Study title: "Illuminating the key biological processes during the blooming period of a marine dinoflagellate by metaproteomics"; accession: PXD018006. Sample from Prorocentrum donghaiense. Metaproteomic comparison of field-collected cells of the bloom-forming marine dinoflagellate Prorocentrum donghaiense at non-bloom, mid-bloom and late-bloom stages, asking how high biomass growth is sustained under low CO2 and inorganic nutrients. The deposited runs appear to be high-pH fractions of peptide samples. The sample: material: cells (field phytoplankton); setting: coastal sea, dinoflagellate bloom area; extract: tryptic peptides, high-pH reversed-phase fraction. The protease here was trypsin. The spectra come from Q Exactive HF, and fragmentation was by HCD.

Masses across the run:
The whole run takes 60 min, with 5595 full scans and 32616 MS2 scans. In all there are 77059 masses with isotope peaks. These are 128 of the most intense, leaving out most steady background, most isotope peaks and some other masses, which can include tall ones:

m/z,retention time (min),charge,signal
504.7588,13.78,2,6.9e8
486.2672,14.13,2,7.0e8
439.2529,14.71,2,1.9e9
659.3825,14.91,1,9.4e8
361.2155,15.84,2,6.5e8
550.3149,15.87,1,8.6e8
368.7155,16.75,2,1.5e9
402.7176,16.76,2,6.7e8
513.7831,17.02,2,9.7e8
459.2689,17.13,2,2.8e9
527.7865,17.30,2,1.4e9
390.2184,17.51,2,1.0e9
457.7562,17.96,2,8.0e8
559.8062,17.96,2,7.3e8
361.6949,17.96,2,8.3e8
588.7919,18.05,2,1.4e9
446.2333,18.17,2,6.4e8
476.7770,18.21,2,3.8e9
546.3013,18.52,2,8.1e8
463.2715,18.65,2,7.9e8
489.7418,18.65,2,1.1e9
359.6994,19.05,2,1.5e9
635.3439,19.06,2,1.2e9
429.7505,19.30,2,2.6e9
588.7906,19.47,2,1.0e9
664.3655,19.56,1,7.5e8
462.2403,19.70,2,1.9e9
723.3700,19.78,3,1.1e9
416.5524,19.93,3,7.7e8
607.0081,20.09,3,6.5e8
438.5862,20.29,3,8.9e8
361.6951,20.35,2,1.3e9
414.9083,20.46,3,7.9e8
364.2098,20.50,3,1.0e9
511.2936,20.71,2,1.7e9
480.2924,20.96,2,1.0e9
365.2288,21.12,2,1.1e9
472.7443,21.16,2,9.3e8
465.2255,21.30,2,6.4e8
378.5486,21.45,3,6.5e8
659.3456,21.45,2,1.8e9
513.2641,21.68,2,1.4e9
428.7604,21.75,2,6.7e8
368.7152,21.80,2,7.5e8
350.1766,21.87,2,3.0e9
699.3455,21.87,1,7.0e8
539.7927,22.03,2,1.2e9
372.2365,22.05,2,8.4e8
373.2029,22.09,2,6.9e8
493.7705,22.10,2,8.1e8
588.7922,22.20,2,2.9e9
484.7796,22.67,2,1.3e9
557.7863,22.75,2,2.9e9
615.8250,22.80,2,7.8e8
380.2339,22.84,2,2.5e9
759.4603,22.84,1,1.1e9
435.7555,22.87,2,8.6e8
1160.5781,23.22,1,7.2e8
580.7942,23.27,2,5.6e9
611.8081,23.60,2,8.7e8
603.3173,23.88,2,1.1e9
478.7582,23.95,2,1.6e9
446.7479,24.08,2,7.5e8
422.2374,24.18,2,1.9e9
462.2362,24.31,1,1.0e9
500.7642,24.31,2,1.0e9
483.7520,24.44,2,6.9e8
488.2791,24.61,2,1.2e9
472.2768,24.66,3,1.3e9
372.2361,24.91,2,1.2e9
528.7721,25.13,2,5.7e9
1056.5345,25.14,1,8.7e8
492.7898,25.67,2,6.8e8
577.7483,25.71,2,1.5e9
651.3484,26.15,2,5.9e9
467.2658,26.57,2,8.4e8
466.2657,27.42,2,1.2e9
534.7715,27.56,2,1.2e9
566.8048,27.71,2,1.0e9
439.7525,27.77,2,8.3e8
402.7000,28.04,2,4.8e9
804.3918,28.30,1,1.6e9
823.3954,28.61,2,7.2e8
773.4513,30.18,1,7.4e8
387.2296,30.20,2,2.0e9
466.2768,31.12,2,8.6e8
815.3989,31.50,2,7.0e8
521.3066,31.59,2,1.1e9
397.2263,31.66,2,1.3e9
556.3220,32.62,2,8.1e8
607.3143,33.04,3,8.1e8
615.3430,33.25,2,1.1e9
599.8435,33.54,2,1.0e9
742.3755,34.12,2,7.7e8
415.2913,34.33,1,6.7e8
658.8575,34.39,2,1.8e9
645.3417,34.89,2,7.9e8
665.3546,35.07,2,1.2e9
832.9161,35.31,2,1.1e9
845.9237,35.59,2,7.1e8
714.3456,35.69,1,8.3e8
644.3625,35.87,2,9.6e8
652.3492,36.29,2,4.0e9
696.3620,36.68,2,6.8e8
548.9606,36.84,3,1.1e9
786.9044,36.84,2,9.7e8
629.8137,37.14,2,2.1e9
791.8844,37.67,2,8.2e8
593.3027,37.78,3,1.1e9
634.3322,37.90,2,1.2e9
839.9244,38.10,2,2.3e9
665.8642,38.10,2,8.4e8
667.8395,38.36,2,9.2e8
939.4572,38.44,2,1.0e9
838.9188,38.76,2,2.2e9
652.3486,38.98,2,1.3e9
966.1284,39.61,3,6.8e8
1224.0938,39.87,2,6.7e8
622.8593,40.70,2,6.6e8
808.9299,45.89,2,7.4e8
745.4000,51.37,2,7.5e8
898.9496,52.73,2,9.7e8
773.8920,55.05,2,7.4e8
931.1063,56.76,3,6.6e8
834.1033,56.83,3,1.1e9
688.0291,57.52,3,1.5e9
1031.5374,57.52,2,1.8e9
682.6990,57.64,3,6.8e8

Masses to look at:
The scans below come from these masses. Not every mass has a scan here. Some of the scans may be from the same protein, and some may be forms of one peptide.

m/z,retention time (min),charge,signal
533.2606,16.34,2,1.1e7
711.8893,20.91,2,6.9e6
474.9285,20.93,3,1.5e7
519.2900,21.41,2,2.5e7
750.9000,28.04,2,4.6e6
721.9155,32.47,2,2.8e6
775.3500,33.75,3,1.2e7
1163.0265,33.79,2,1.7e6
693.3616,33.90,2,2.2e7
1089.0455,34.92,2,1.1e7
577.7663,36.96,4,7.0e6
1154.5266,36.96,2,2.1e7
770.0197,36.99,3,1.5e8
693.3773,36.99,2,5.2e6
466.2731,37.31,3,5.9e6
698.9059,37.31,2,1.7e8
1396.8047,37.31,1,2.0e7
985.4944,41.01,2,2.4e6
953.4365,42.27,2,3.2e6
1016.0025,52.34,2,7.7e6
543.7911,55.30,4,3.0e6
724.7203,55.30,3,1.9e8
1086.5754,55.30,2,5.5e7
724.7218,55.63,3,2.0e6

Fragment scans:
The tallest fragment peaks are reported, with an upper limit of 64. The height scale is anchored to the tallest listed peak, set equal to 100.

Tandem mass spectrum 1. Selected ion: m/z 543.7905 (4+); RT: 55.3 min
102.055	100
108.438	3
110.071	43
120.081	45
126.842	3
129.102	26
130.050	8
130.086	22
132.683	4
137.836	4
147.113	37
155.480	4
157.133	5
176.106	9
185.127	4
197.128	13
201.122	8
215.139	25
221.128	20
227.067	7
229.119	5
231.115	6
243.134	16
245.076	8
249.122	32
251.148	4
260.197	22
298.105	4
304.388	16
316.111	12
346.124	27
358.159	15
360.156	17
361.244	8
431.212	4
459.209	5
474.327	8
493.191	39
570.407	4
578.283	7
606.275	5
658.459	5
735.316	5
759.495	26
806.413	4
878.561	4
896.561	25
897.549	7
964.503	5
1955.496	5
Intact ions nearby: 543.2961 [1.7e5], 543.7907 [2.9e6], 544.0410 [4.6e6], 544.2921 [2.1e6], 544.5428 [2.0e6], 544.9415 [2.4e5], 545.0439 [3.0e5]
Best hit: FTEDIELEDAIHTAILTLK (prob. 99%)
From: Proteasome alpha-type subunits domain-containing protein (PCOR1329_LOCUS17979, A0ABN9R682, Prorocentrum cordatum)
Labelled peaks: imm E at 102.055 | imm H at 110.071 | imm F at 120.081 | y1-H2O at 129.102 | y1-NH3 at 130.086 | y1 at 147.113 | internal AI-CO at 157.133 | internal AI at 185.127 | internal LT-H2O at 197.128 | internal DI-CO at 201.122 | internal LT at 215.139 | a2 at 221.128 | internal ED-H2O at 227.067 | internal DI at 229.119 | b2-H2O at 231.115 | internal IE at 243.134 | internal ED at 245.076 | b2 at 249.122 | internal IH at 251.148 | y2 at 260.197 | internal EDA-H2O at 298.105 | internal EDA at 316.111 | internal TED at 346.124 | internal EDI at 358.159 | b3-H2O at 360.156 | y3 at 361.244 | internal TEDI at 459.209 | y4 at 474.327 | b4 at 493.191 | a5 at 578.283 | b5 at 606.275 | b6 at 735.316 | y7 at 759.495 | y8 at 896.561

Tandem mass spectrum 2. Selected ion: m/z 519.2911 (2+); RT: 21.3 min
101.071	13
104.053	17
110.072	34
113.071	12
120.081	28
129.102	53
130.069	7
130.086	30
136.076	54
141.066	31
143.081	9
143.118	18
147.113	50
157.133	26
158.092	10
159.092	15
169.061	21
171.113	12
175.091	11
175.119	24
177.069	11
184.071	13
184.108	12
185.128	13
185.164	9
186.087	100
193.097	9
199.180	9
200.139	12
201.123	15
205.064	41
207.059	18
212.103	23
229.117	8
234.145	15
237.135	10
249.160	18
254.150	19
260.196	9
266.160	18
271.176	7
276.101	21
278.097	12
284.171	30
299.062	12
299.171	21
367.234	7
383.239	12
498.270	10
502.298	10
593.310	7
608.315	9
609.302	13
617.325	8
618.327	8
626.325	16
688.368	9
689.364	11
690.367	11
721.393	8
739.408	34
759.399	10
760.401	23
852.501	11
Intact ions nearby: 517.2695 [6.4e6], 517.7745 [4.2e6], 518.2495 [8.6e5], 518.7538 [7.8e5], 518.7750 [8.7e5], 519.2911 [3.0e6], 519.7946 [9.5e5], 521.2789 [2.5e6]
Best hit: ANILQDVHK (prob. 99%)
From: Protein kinase domain-containing protein (PCOR1329_LOCUS54166, A0ABN9V5Q1, Prorocentrum cordatum)
Labelled peaks: imm Q at 101.071 | imm H at 110.072 | y1-H2O at 129.102 | y1-NH3 at 130.086 | y1 at 147.113 | a2 at 158.092 | b2-NH3 at 169.061 | b2 at 186.087 | y2-H2O at 266.160 | a3 at 271.176 | y2 at 284.171 | b3 at 299.171 | y3 at 383.239 | y4 at 498.270 | y5-H2O at 608.315 | y5-NH3 at 609.302 | y5 at 626.325 | y6-H2O at 721.393 | y6 at 739.408 | y7 at 852.501

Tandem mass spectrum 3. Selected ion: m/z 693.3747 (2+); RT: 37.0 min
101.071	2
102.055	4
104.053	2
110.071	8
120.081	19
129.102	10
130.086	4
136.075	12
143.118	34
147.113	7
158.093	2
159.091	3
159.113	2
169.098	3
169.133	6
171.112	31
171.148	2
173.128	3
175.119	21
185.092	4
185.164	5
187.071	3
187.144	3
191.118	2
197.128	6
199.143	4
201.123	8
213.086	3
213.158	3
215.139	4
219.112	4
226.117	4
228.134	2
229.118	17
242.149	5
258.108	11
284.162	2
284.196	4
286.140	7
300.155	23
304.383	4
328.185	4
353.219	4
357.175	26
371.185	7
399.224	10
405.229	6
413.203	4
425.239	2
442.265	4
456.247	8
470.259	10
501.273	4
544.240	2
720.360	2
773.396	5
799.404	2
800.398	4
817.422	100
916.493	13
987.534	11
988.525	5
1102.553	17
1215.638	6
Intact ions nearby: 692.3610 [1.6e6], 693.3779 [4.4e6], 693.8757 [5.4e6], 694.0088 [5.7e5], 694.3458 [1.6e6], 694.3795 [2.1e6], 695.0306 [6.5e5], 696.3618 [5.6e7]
Best hit: not identified

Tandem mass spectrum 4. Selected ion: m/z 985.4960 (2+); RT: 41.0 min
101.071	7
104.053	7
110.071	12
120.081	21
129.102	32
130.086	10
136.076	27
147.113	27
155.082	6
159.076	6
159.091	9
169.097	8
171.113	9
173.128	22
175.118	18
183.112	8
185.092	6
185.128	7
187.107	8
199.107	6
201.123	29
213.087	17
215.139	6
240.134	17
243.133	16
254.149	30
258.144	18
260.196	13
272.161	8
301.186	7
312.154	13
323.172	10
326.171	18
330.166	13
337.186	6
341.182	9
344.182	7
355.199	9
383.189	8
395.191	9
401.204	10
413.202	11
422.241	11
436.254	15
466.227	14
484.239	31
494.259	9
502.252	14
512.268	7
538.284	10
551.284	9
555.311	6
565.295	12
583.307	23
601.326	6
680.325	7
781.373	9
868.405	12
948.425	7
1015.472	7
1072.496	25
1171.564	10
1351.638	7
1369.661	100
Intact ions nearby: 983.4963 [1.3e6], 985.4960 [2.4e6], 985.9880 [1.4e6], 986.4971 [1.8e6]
Best hit: ASLETVPTVGFSTEEFQK (prob. 99%)
From: ADP-ribosylation factor-like protein 6 (PCOR1329_LOCUS76581, A0ABN9XGU6, Prorocentrum cordatum)
Labelled peaks: imm Q at 101.071 | imm F at 120.081 | y1-H2O at 129.102 | y1-NH3 at 130.086 | y1 at 147.113 | b2 at 159.076 | internal PT-CO at 171.113 | internal SL-CO at 173.128 | internal SL-H2O at 183.112 | internal PT at 199.107 | internal SL at 201.123 | internal LE-CO at 215.139 | internal LE at 243.133 | b3-H2O at 254.149 | y2-NH3 at 258.144 | b3 at 272.161 | internal SLE-H2O at 312.154 | internal LET-H2O at 326.171 | internal SLE at 330.166 | internal LET at 344.182 | internal PTVG at 355.199 | b4-H2O at 383.189 | b4 at 401.204 | y3 at 422.241 | b5-H2O at 484.239 | b5 at 502.252 | y4 at 551.284 | b6-H2O at 583.307 | y5 at 680.325 | y6 at 781.373 | y7 at 868.405 | y8 at 1015.472 | y9 at 1072.496 | y10 at 1171.564 | y12 at 1369.661

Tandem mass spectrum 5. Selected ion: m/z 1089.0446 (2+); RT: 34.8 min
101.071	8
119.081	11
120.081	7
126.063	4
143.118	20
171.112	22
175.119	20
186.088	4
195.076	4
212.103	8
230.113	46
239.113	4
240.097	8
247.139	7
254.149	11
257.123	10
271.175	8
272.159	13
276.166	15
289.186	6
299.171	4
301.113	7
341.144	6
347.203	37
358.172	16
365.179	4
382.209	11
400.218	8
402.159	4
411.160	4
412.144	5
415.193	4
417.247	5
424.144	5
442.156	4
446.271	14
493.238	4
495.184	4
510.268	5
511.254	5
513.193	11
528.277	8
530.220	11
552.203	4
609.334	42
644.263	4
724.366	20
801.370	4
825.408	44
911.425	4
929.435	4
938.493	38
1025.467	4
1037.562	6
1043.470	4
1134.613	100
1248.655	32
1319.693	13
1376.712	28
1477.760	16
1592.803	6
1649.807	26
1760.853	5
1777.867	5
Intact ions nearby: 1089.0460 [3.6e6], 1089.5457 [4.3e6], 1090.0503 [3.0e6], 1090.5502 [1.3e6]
Best hit: unidentified

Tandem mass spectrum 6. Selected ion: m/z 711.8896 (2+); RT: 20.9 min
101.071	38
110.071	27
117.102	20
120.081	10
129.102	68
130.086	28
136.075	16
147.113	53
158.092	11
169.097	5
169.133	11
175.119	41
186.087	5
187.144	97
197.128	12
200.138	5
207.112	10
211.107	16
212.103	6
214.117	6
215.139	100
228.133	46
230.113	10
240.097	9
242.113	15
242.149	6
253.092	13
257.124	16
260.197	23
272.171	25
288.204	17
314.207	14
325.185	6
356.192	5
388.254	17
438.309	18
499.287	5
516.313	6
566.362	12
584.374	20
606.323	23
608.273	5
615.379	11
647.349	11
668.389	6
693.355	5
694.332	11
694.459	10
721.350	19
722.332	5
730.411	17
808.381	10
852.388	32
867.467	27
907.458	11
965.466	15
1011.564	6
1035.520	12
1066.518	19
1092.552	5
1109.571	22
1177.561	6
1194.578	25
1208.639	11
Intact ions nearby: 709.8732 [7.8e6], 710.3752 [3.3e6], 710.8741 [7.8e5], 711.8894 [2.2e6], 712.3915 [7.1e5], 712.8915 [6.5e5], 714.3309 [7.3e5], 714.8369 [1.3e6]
Best hit: TLVNQHDVQQLK (prob. 99%)
From: COP9 signalosome complex subunit 4 (PCOR1329_LOCUS59250, A0ABN9VM39, Prorocentrum cordatum)
Labelled peaks: imm Q at 101.071 | imm H at 110.071 | y1-H2O at 129.102 | y1-NH3 at 130.086 | y1 at 147.113 | a2 at 187.144 | b2-H2O at 197.128 | internal VQ-CO at 200.138 | internal VN at 214.117 | b2 at 215.139 | internal VQ at 228.133 | internal QL at 242.149 | internal HD at 253.092 | internal QQ at 257.124 | y2 at 260.197 | b3 at 314.207 | internal VQQ at 356.192 | y3 at 388.254 | y4-NH3 at 499.287 | y4 at 516.313 | y5 at 615.379 | y6 at 730.411 | y7 at 867.467 | b8 at 907.458 | b9 at 1035.520 | y9-NH3 at 1092.552 | y9 at 1109.571 | y10 at 1208.639

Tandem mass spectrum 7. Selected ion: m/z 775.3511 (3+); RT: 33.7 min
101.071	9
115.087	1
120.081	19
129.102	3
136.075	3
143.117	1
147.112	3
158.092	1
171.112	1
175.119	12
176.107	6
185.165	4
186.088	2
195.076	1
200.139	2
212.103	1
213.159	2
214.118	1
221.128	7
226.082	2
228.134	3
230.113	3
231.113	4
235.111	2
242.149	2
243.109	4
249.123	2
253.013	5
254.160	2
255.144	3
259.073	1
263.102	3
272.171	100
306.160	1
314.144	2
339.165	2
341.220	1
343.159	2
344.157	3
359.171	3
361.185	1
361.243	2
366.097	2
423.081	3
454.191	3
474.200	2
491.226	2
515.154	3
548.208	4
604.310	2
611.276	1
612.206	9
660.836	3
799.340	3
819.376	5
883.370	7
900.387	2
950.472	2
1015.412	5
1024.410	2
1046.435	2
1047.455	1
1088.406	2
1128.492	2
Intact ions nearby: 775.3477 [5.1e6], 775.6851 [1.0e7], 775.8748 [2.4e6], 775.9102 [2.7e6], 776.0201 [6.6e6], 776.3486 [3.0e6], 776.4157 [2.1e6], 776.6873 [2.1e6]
Best hit: FTQNLDFVNAQYPHM[Oxidation]DDPR (prob. 90%)
From: Uncharacterized protein (PCOR1329_LOCUS38110, A0ABN9TDT1, Prorocentrum cordatum)
Labelled peaks: imm Q at 101.071 | imm F at 120.081 | imm Y at 136.075 | y1-NH3 at 158.092 | y1 at 175.119 | internal NA at 186.088 | internal NL-CO at 200.139 | internal TQ-H2O at 212.103 | internal VN at 214.118 | a2 at 221.128 | internal NL at 228.134 | internal TQ at 230.113 | b2-H2O at 231.113 | internal QN at 243.109 | b2 at 249.123 | y2-H2O at 254.160 | y2-NH3 at 255.144 | internal DF at 263.102 | y2 at 272.171 | internal NAQ at 314.144 | internal NLD at 343.159 | internal TQN at 344.157 | b3-H2O at 359.171 | internal FVN at 361.185 | b4-NH3 at 474.200 | b4 at 491.226 | internal HM[Oxidation]DD at 515.154 | b5 at 604.310 | internal PHM[Oxidation]DD at 612.206 | y7-CH4SO at 819.376 | y7 at 883.370 | y8 at 1046.435

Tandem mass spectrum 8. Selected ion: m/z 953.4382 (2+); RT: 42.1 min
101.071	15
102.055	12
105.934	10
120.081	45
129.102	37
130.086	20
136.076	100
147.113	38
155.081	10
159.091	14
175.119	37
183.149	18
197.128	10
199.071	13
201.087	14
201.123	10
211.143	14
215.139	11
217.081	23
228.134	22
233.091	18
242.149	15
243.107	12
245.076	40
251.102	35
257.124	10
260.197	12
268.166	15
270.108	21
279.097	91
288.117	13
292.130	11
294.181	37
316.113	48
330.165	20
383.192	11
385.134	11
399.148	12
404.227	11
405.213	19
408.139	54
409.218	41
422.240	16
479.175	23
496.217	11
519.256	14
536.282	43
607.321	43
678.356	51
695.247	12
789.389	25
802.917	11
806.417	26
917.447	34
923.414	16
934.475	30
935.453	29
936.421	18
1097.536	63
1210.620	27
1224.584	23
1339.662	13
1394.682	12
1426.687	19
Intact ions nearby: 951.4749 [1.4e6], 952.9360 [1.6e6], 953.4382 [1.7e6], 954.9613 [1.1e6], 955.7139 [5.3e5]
Best hit: YDEASELYQQAANQFK picked at isotope +1 (prob. 99%)
From: Alpha-soluble NSF attachment protein (PCOR1329_LOCUS26040, A0ABN9S4Z8, Prorocentrum cordatum)
Labelled peaks: imm Q at 101.071 | imm E at 102.055 | imm F at 120.081 | y1-H2O at 129.102 | y1-NH3 at 130.086 | imm Y at 136.076 | y1 at 147.113 | internal SE-H2O at 199.071 | internal EA at 201.087 | internal SE at 217.081 | internal NQ at 243.107 | internal DE at 245.076 | a2 at 251.102 | internal QQ at 257.124 | internal EAS-H2O at 270.108 | b2 at 279.097 | internal EAS at 288.117 | internal YQ at 292.130 | y2 at 294.181 | internal DEA at 316.113 | internal SEL at 330.165 | y3-H2O at 404.227 | y3-NH3 at 405.213 | b3 at 408.139 | y3 at 422.240 | b4 at 479.175 | y4-NH3 at 519.256 | y4 at 536.282 | y5 at 607.321 | y6 at 678.356 | b6 at 695.247 | y7-NH3 at 789.389 | y7 at 806.417 | y8-NH3 at 917.447 | y8 at 934.475 | y9 at 1097.536 | y10 at 1210.620 | y11 at 1339.662 | y12 at 1426.687

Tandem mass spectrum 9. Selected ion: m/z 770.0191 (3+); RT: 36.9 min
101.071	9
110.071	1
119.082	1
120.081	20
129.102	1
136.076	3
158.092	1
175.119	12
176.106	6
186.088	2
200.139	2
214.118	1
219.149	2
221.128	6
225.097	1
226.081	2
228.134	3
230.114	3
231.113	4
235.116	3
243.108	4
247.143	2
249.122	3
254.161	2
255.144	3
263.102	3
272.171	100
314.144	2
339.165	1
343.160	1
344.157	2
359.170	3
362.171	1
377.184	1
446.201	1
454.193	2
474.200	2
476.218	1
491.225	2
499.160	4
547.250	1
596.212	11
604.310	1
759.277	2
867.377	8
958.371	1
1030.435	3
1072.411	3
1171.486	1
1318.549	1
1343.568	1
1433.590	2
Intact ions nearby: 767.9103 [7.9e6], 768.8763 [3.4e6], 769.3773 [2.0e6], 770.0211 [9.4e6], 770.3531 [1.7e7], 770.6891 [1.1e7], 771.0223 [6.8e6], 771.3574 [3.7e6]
Relative to scan 7, the neutral mass is about 16.00 Da lighter. The peaks in common include scan 7's b2, b4, b5, y1 and y2. Moved by the same mass: scan 7's y7 to 867.377, y8 to 1030.435.
Best hit: FTQNLDFVNAQYPHMDDPR (prob. 99%)
From: Uncharacterized protein (PCOR1329_LOCUS38110, A0ABN9TDT1, Prorocentrum cordatum)
Labelled peaks: imm Q at 101.071 | imm H at 110.071 | imm F at 120.081 | imm Y at 136.076 | y1-NH3 at 158.092 | y1 at 175.119 | internal NA at 186.088 | internal NL-CO at 200.139 | internal VN at 214.118 | internal FV-CO at 219.149 | a2 at 221.128 | internal NL at 228.134 | internal TQ at 230.114 | b2-H2O at 231.113 | internal QN at 243.108 | internal FV at 247.143 | b2 at 249.122 | y2-H2O at 254.161 | y2-NH3 at 255.144 | internal DF at 263.102 | y2 at 272.171 | internal NAQ at 314.144 | internal NLD at 343.160 | internal TQN at 344.157 | b3-H2O at 359.170 | internal DFV at 362.171 | b3 at 377.184 | b4-NH3 at 474.200 | b4 at 491.225 | internal HMDD at 499.160 | internal PHMDD at 596.212 | b5 at 604.310 | y7 at 867.377 | y8 at 1030.435 | y11 at 1343.568

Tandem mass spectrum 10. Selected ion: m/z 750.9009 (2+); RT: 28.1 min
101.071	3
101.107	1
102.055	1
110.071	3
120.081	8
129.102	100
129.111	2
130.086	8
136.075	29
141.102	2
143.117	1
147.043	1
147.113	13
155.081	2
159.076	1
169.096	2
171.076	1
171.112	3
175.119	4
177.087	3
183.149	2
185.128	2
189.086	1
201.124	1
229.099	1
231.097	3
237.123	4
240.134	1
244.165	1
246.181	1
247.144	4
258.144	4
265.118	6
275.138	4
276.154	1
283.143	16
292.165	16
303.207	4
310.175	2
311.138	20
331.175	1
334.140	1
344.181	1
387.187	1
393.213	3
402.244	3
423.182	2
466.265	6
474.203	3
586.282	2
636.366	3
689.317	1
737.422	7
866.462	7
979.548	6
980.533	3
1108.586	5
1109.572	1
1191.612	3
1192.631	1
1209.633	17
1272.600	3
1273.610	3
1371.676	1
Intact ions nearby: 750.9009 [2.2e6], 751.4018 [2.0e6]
Best hit: KVSTAQAVEYFEK picked at isotope +1 (prob. 65%)
From: Alpha-soluble NSF attachment protein (PCOR1329_LOCUS26040, A0ABN9S4Z8, Prorocentrum cordatum), if the peptide is right
Labelled peaks: imm Q at 101.071 | a1 at 101.107 | imm E at 102.055 | imm F at 120.081 | y1-H2O at 129.102 | y1-NH3 at 130.086 | imm Y at 136.075 | y1 at 147.113 | y2-H2O at 258.144 | y2 at 276.154 | y4 at 586.282 | y11 at 1272.600 | y11 iso1 at 1273.610 | y12 at 1371.676

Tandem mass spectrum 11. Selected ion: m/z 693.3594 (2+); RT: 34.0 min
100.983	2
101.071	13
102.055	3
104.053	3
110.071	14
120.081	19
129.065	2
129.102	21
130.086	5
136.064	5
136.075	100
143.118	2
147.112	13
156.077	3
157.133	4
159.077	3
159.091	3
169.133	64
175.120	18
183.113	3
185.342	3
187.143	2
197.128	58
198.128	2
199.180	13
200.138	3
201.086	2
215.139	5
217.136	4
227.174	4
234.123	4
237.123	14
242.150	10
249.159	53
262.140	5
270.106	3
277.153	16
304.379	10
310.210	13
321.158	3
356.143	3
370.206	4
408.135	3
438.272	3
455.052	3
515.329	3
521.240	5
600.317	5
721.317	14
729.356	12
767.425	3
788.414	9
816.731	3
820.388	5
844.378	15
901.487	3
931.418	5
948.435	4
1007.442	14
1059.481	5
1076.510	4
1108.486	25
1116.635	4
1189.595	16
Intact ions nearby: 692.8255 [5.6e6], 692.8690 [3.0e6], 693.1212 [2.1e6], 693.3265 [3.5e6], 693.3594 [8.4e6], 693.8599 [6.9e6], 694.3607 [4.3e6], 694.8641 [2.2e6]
Best hit: PVLQQVAEQMDK (prob. 99%)
From: COP9 signalosome complex subunit 4 (PCOR1329_LOCUS59250, A0ABN9VM39, Prorocentrum cordatum)
Labelled peaks: imm Q at 101.071 | imm E at 102.055 | imm M at 104.053 | y1-H2O at 129.102 | y1-NH3 at 130.086 | y1 at 147.112 | a2 at 169.133 | b2 at 197.128 | y2 at 262.140 | b3 at 310.210 | internal LQQ at 370.206 | b4 at 438.272 | y4 at 521.240 | y6 at 721.317 | y7 at 820.388 | y8-NH3 at 931.418 | y8 at 948.435 | y9-NH3 at 1059.481 | y9 at 1076.510 | y10 at 1189.595

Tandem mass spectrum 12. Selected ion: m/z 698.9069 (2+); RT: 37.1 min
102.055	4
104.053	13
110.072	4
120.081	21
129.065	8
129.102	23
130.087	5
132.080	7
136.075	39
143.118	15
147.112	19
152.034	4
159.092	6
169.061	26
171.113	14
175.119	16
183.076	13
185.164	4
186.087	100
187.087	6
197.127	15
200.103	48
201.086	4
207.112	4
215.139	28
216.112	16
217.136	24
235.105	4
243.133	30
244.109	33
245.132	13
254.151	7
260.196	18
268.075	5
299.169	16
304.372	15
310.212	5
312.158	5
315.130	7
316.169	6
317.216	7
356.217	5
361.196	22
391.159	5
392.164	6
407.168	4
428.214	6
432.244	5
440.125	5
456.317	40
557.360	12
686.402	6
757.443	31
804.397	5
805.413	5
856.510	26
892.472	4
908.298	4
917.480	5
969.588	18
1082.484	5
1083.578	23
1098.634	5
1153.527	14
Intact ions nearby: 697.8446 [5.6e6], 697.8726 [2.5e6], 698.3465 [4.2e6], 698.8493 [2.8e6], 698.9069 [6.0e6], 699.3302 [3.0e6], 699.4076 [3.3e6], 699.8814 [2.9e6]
Best hit: GQIELVAETPVLK (prob. 99%)
From: Large ribosomal subunit protein uL10-like insertion domain-containing protein (PCOR1329_LOCUS15987, A0ABN9R534, Prorocentrum cordatum)
Labelled peaks: imm E at 102.055 | y1-H2O at 129.102 | y1-NH3 at 130.087 | y1 at 147.112 | b2-NH3 at 169.061 | b2 at 186.087 | y2 at 260.196 | b3 at 299.169 | internal PVL at 310.212 | internal IEL at 356.217 | b4 at 428.214 | y4 at 456.317 | y5 at 557.360 | y6 at 686.402 | y7 at 757.443 | y8 at 856.510 | y9 at 969.588 | y10 at 1098.634

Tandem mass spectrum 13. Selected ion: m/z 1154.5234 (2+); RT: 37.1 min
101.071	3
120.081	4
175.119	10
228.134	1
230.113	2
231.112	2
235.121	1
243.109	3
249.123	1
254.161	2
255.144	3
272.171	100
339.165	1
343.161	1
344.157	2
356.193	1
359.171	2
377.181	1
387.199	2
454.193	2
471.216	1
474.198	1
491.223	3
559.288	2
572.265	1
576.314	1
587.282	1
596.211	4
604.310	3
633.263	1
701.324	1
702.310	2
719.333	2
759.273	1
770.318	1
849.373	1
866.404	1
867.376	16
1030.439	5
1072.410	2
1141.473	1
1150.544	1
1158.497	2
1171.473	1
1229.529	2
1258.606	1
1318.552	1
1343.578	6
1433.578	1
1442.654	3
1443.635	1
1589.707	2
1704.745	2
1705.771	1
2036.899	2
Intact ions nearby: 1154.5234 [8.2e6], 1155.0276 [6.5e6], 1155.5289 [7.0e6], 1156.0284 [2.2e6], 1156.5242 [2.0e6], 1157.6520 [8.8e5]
The same neutral mass as scan 9, at another charge and at about the same time. Recurring here: scan 9's b3, b4, b5, y1, y2, y7, y8 and y11.
Best hit: FTQNLDFVNAQYPHMDDPR (prob. 99%)
From: Uncharacterized protein (PCOR1329_LOCUS38110, A0ABN9TDT1, Prorocentrum cordatum)
Labelled peaks: imm Q at 101.071 | imm F at 120.081 | y1 at 175.119 | internal NL at 228.134 | internal TQ at 230.113 | b2-H2O at 231.112 | internal PH at 235.121 | internal QN at 243.109 | b2 at 249.123 | y2-H2O at 254.161 | y2-NH3 at 255.144 | y2 at 272.171 | internal NLD at 343.161 | internal TQN at 344.157 | internal QNL at 356.193 | b3-H2O at 359.171 | b3 at 377.181 | y3 at 387.199 | internal QNLD at 471.216 | b4-NH3 at 474.198 | b4 at 491.223 | a5 at 576.314 | b5-NH3 at 587.282 | internal PHMDD at 596.211 | b5 at 604.310 | y5 at 633.263 | b6-H2O at 701.324 | b6-NH3 at 702.310 | b6 at 719.333 | y6 at 770.318 | b7-NH3 at 849.373 | b7 at 866.404 | y7 at 867.376 | y8 at 1030.439 | y9-NH3 at 1141.473 | b10 at 1150.544 | y9 at 1158.497 | y10 at 1229.529 | y11 at 1343.578 | y12 at 1442.654 | y13 at 1589.707 | y14 at 1704.745

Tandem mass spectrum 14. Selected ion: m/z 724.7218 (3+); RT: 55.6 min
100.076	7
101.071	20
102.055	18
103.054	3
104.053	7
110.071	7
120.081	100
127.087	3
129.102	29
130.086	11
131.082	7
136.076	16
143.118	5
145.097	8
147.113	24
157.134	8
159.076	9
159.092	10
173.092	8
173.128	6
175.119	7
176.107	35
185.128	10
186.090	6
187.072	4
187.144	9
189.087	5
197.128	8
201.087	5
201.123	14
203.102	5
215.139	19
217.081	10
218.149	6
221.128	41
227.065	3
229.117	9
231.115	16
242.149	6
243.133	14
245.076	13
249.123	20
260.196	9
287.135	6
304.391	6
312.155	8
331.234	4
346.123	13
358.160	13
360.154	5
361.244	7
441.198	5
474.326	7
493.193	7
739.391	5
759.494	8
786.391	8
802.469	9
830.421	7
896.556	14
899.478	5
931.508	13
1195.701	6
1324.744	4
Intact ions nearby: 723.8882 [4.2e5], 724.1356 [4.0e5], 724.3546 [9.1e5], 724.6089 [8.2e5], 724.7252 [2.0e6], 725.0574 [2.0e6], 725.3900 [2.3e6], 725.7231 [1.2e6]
Same neutral mass as scan 1, in a different charge state and at about the same time. Shared peaks include that scan's b2, b4, y1, y2, y3, y4, y7 and y8.
Best hit: FTEDIELEDAIHTAILTLK (prob. 99%)
From: Proteasome alpha-type subunits domain-containing protein (PCOR1329_LOCUS17979, A0ABN9R682, Prorocentrum cordatum)
Labelled peaks: imm E at 102.055 | imm H at 110.071 | imm F at 120.081 | y1-H2O at 129.102 | y1-NH3 at 130.086 | y1 at 147.113 | a2 at 221.128 | b2-H2O at 231.115 | b2 at 249.123 | y2 at 260.196 | internal TED at 346.123 | internal EDI at 358.160 | b3-H2O at 360.154 | y3 at 361.244 | y4 at 474.326 | b4 at 493.193 | y7 at 759.494 | y8 at 896.556 | y11 at 1195.701 | y12 at 1324.744

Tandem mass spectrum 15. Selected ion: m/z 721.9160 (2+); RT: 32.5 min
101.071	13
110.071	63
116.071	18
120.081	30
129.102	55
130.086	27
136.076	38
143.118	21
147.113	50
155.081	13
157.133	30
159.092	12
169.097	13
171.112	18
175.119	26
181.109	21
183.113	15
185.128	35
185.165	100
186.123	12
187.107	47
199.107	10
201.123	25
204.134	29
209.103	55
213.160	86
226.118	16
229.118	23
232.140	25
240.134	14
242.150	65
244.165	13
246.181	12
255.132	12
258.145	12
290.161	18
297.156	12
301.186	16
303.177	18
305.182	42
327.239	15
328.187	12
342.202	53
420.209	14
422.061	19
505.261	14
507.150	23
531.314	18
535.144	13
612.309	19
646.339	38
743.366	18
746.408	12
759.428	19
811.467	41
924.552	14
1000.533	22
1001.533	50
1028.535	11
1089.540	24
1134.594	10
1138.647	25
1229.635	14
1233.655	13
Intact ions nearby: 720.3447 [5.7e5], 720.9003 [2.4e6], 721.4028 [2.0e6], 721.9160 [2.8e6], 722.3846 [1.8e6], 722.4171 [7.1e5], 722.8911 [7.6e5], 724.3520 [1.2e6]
Best hit: RVIVVEDIVDTGK (prob. 99%)
From: hypoxanthine phosphoribosyltransferase (PCOR1329_LOCUS10983, A0ABN9QH43, Prorocentrum cordatum)
Labelled peaks: y1-H2O at 129.102 | y1-NH3 at 130.086 | y1 at 147.113 | y2-H2O at 186.123 | y2-NH3 at 187.107 | y2 at 204.134 | y3 at 305.182 | y4 at 420.209 | b7 at 811.467 | b8 at 924.552 | b10 at 1138.647

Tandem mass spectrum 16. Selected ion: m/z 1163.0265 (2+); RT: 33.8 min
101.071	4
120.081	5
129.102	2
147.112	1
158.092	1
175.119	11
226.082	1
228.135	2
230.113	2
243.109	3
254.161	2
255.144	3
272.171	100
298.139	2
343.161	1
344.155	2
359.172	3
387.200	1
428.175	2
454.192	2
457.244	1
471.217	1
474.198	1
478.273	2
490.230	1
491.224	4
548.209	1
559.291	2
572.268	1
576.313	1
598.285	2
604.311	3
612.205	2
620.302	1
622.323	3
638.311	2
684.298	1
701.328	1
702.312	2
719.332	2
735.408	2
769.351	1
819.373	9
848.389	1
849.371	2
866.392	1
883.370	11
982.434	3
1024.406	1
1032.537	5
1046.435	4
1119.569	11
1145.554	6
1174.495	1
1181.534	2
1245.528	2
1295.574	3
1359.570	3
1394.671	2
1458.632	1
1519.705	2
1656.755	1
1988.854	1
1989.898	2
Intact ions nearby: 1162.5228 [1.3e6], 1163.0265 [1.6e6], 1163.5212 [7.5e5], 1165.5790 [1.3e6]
Best hit: FTQNLDFVNAQYPHM[Oxidation]DDPR picked at isotope +1 (prob. 90%); or FTQNLDFVNAQYPH[Oxidation]MDDPR picked at isotope +1 (prob. 5%); or FTQNLDFVNAQYP[Oxidation]HMDDPR picked at isotope +1 (prob. 5%)
These differ only in where the modification sits.
From: Uncharacterized protein (PCOR1329_LOCUS38110, A0ABN9TDT1, Prorocentrum cordatum)
Labelled peaks (first sequence): imm Q at 101.071 | imm F at 120.081 | y1-NH3 at 158.092 | y1 at 175.119 | internal NL at 228.135 | internal TQ at 230.113 | internal QN at 243.109 | y2-H2O at 254.161 | y2-NH3 at 255.144 | y2 at 272.171 | internal NLD at 343.161 | internal TQN at 344.155 | b3-H2O at 359.172 | y3 at 387.200 | internal QNLD at 471.217 | b4-NH3 at 474.198 | internal NLDF at 490.230 | b4 at 491.224 | a5 at 576.313 | b5 at 604.311 | internal PHM[Oxidation]DD at 612.205 | b6-H2O at 701.328 | b6-NH3 at 702.312 | b6 at 719.332 | y7-CH4SO at 819.373 | b7-H2O at 848.389 | b7-NH3 at 849.371 | b7 at 866.392 | y7 at 883.370 | y8-CH4SO at 982.434 | y8 at 1046.435 | y9 at 1174.495 | y10-CH4SO at 1181.534 | y10 at 1245.528 | y11-CH4SO at 1295.574 | y11 at 1359.570 | y12 at 1458.632

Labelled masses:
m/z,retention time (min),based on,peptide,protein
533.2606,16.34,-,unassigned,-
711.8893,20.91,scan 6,TLVNQHDVQQLK,COP9 signalosome complex subunit 4 (A0ABN9VM39)
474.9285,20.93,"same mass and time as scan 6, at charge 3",TLVNQHDVQQLK,COP9 signalosome complex subunit 4 (A0ABN9VM39)
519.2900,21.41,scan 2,ANILQDVHK,Protein kinase domain-containing protein (A0ABN9V5Q1)
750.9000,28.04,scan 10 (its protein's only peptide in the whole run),KVSTAQAVEYFEK picked at isotope +1 (uncertain),"Alpha-soluble NSF attachment protein (A0ABN9S4Z8), if the peptide is right (rests on one peptide)"
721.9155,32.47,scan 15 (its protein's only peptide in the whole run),RVIVVEDIVDTGK,hypoxanthine phosphoribosyltransferase (A0ABN9QH43) (rests on one peptide)
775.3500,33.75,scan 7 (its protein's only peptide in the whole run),FTQNLDFVNAQYPHM[Oxidation]DDPR,Uncharacterized protein (A0ABN9TDT1) (rests on one peptide)
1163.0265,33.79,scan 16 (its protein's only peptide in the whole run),FTQNLDFVNAQYPHM[Oxidation]DDPR picked at isotope +1 (site uncertain),Uncharacterized protein (A0ABN9TDT1) (rests on one peptide)
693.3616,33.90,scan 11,PVLQQVAEQMDK,COP9 signalosome complex subunit 4 (A0ABN9VM39)
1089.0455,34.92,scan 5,unassigned,-
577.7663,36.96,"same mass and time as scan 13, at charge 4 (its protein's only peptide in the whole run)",FTQNLDFVNAQYPHMDDPR,Uncharacterized protein (A0ABN9TDT1) (rests on one peptide)
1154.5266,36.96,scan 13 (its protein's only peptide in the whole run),FTQNLDFVNAQYPHMDDPR,Uncharacterized protein (A0ABN9TDT1) (rests on one peptide)
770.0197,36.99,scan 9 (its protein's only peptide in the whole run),FTQNLDFVNAQYPHMDDPR,Uncharacterized protein (A0ABN9TDT1) (rests on one peptide)
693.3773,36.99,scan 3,unassigned,-
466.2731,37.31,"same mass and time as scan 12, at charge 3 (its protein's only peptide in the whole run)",GQIELVAETPVLK,Large ribosomal subunit protein uL10-like insertion domain-containing protein (A0ABN9R534) (rests on one peptide)
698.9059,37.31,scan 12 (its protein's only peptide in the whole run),GQIELVAETPVLK,Large ribosomal subunit protein uL10-like insertion domain-containing protein (A0ABN9R534) (rests on one peptide)
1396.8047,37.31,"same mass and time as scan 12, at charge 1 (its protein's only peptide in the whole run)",GQIELVAETPVLK,Large ribosomal subunit protein uL10-like insertion domain-containing protein (A0ABN9R534) (rests on one peptide)
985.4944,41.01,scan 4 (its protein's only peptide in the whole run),ASLETVPTVGFSTEEFQK,ADP-ribosylation factor-like protein 6 (A0ABN9XGU6) (rests on one peptide)
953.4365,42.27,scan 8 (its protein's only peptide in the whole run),YDEASELYQQAANQFK picked at isotope +1,Alpha-soluble NSF attachment protein (A0ABN9S4Z8) (rests on one peptide)
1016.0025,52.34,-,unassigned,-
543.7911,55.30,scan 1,FTEDIELEDAIHTAILTLK,Proteasome alpha-type subunits domain-containing protein (A0ABN9R682)
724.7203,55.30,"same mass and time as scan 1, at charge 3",FTEDIELEDAIHTAILTLK,Proteasome alpha-type subunits domain-containing protein (A0ABN9R682)
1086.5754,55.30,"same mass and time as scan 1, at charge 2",FTEDIELEDAIHTAILTLK,Proteasome alpha-type subunits domain-containing protein (A0ABN9R682)
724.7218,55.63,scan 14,FTEDIELEDAIHTAILTLK,Proteasome alpha-type subunits domain-containing protein (A0ABN9R682)

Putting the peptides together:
- Scans 6 and 11: 2 peptides of COP9 signalosome complex subunit 4 (PCOR1329_LOCUS59250, A0ABN9VM39, Prorocentrum cordatum). These scans cover residues 33-44 and 63-74 of its 400 residues.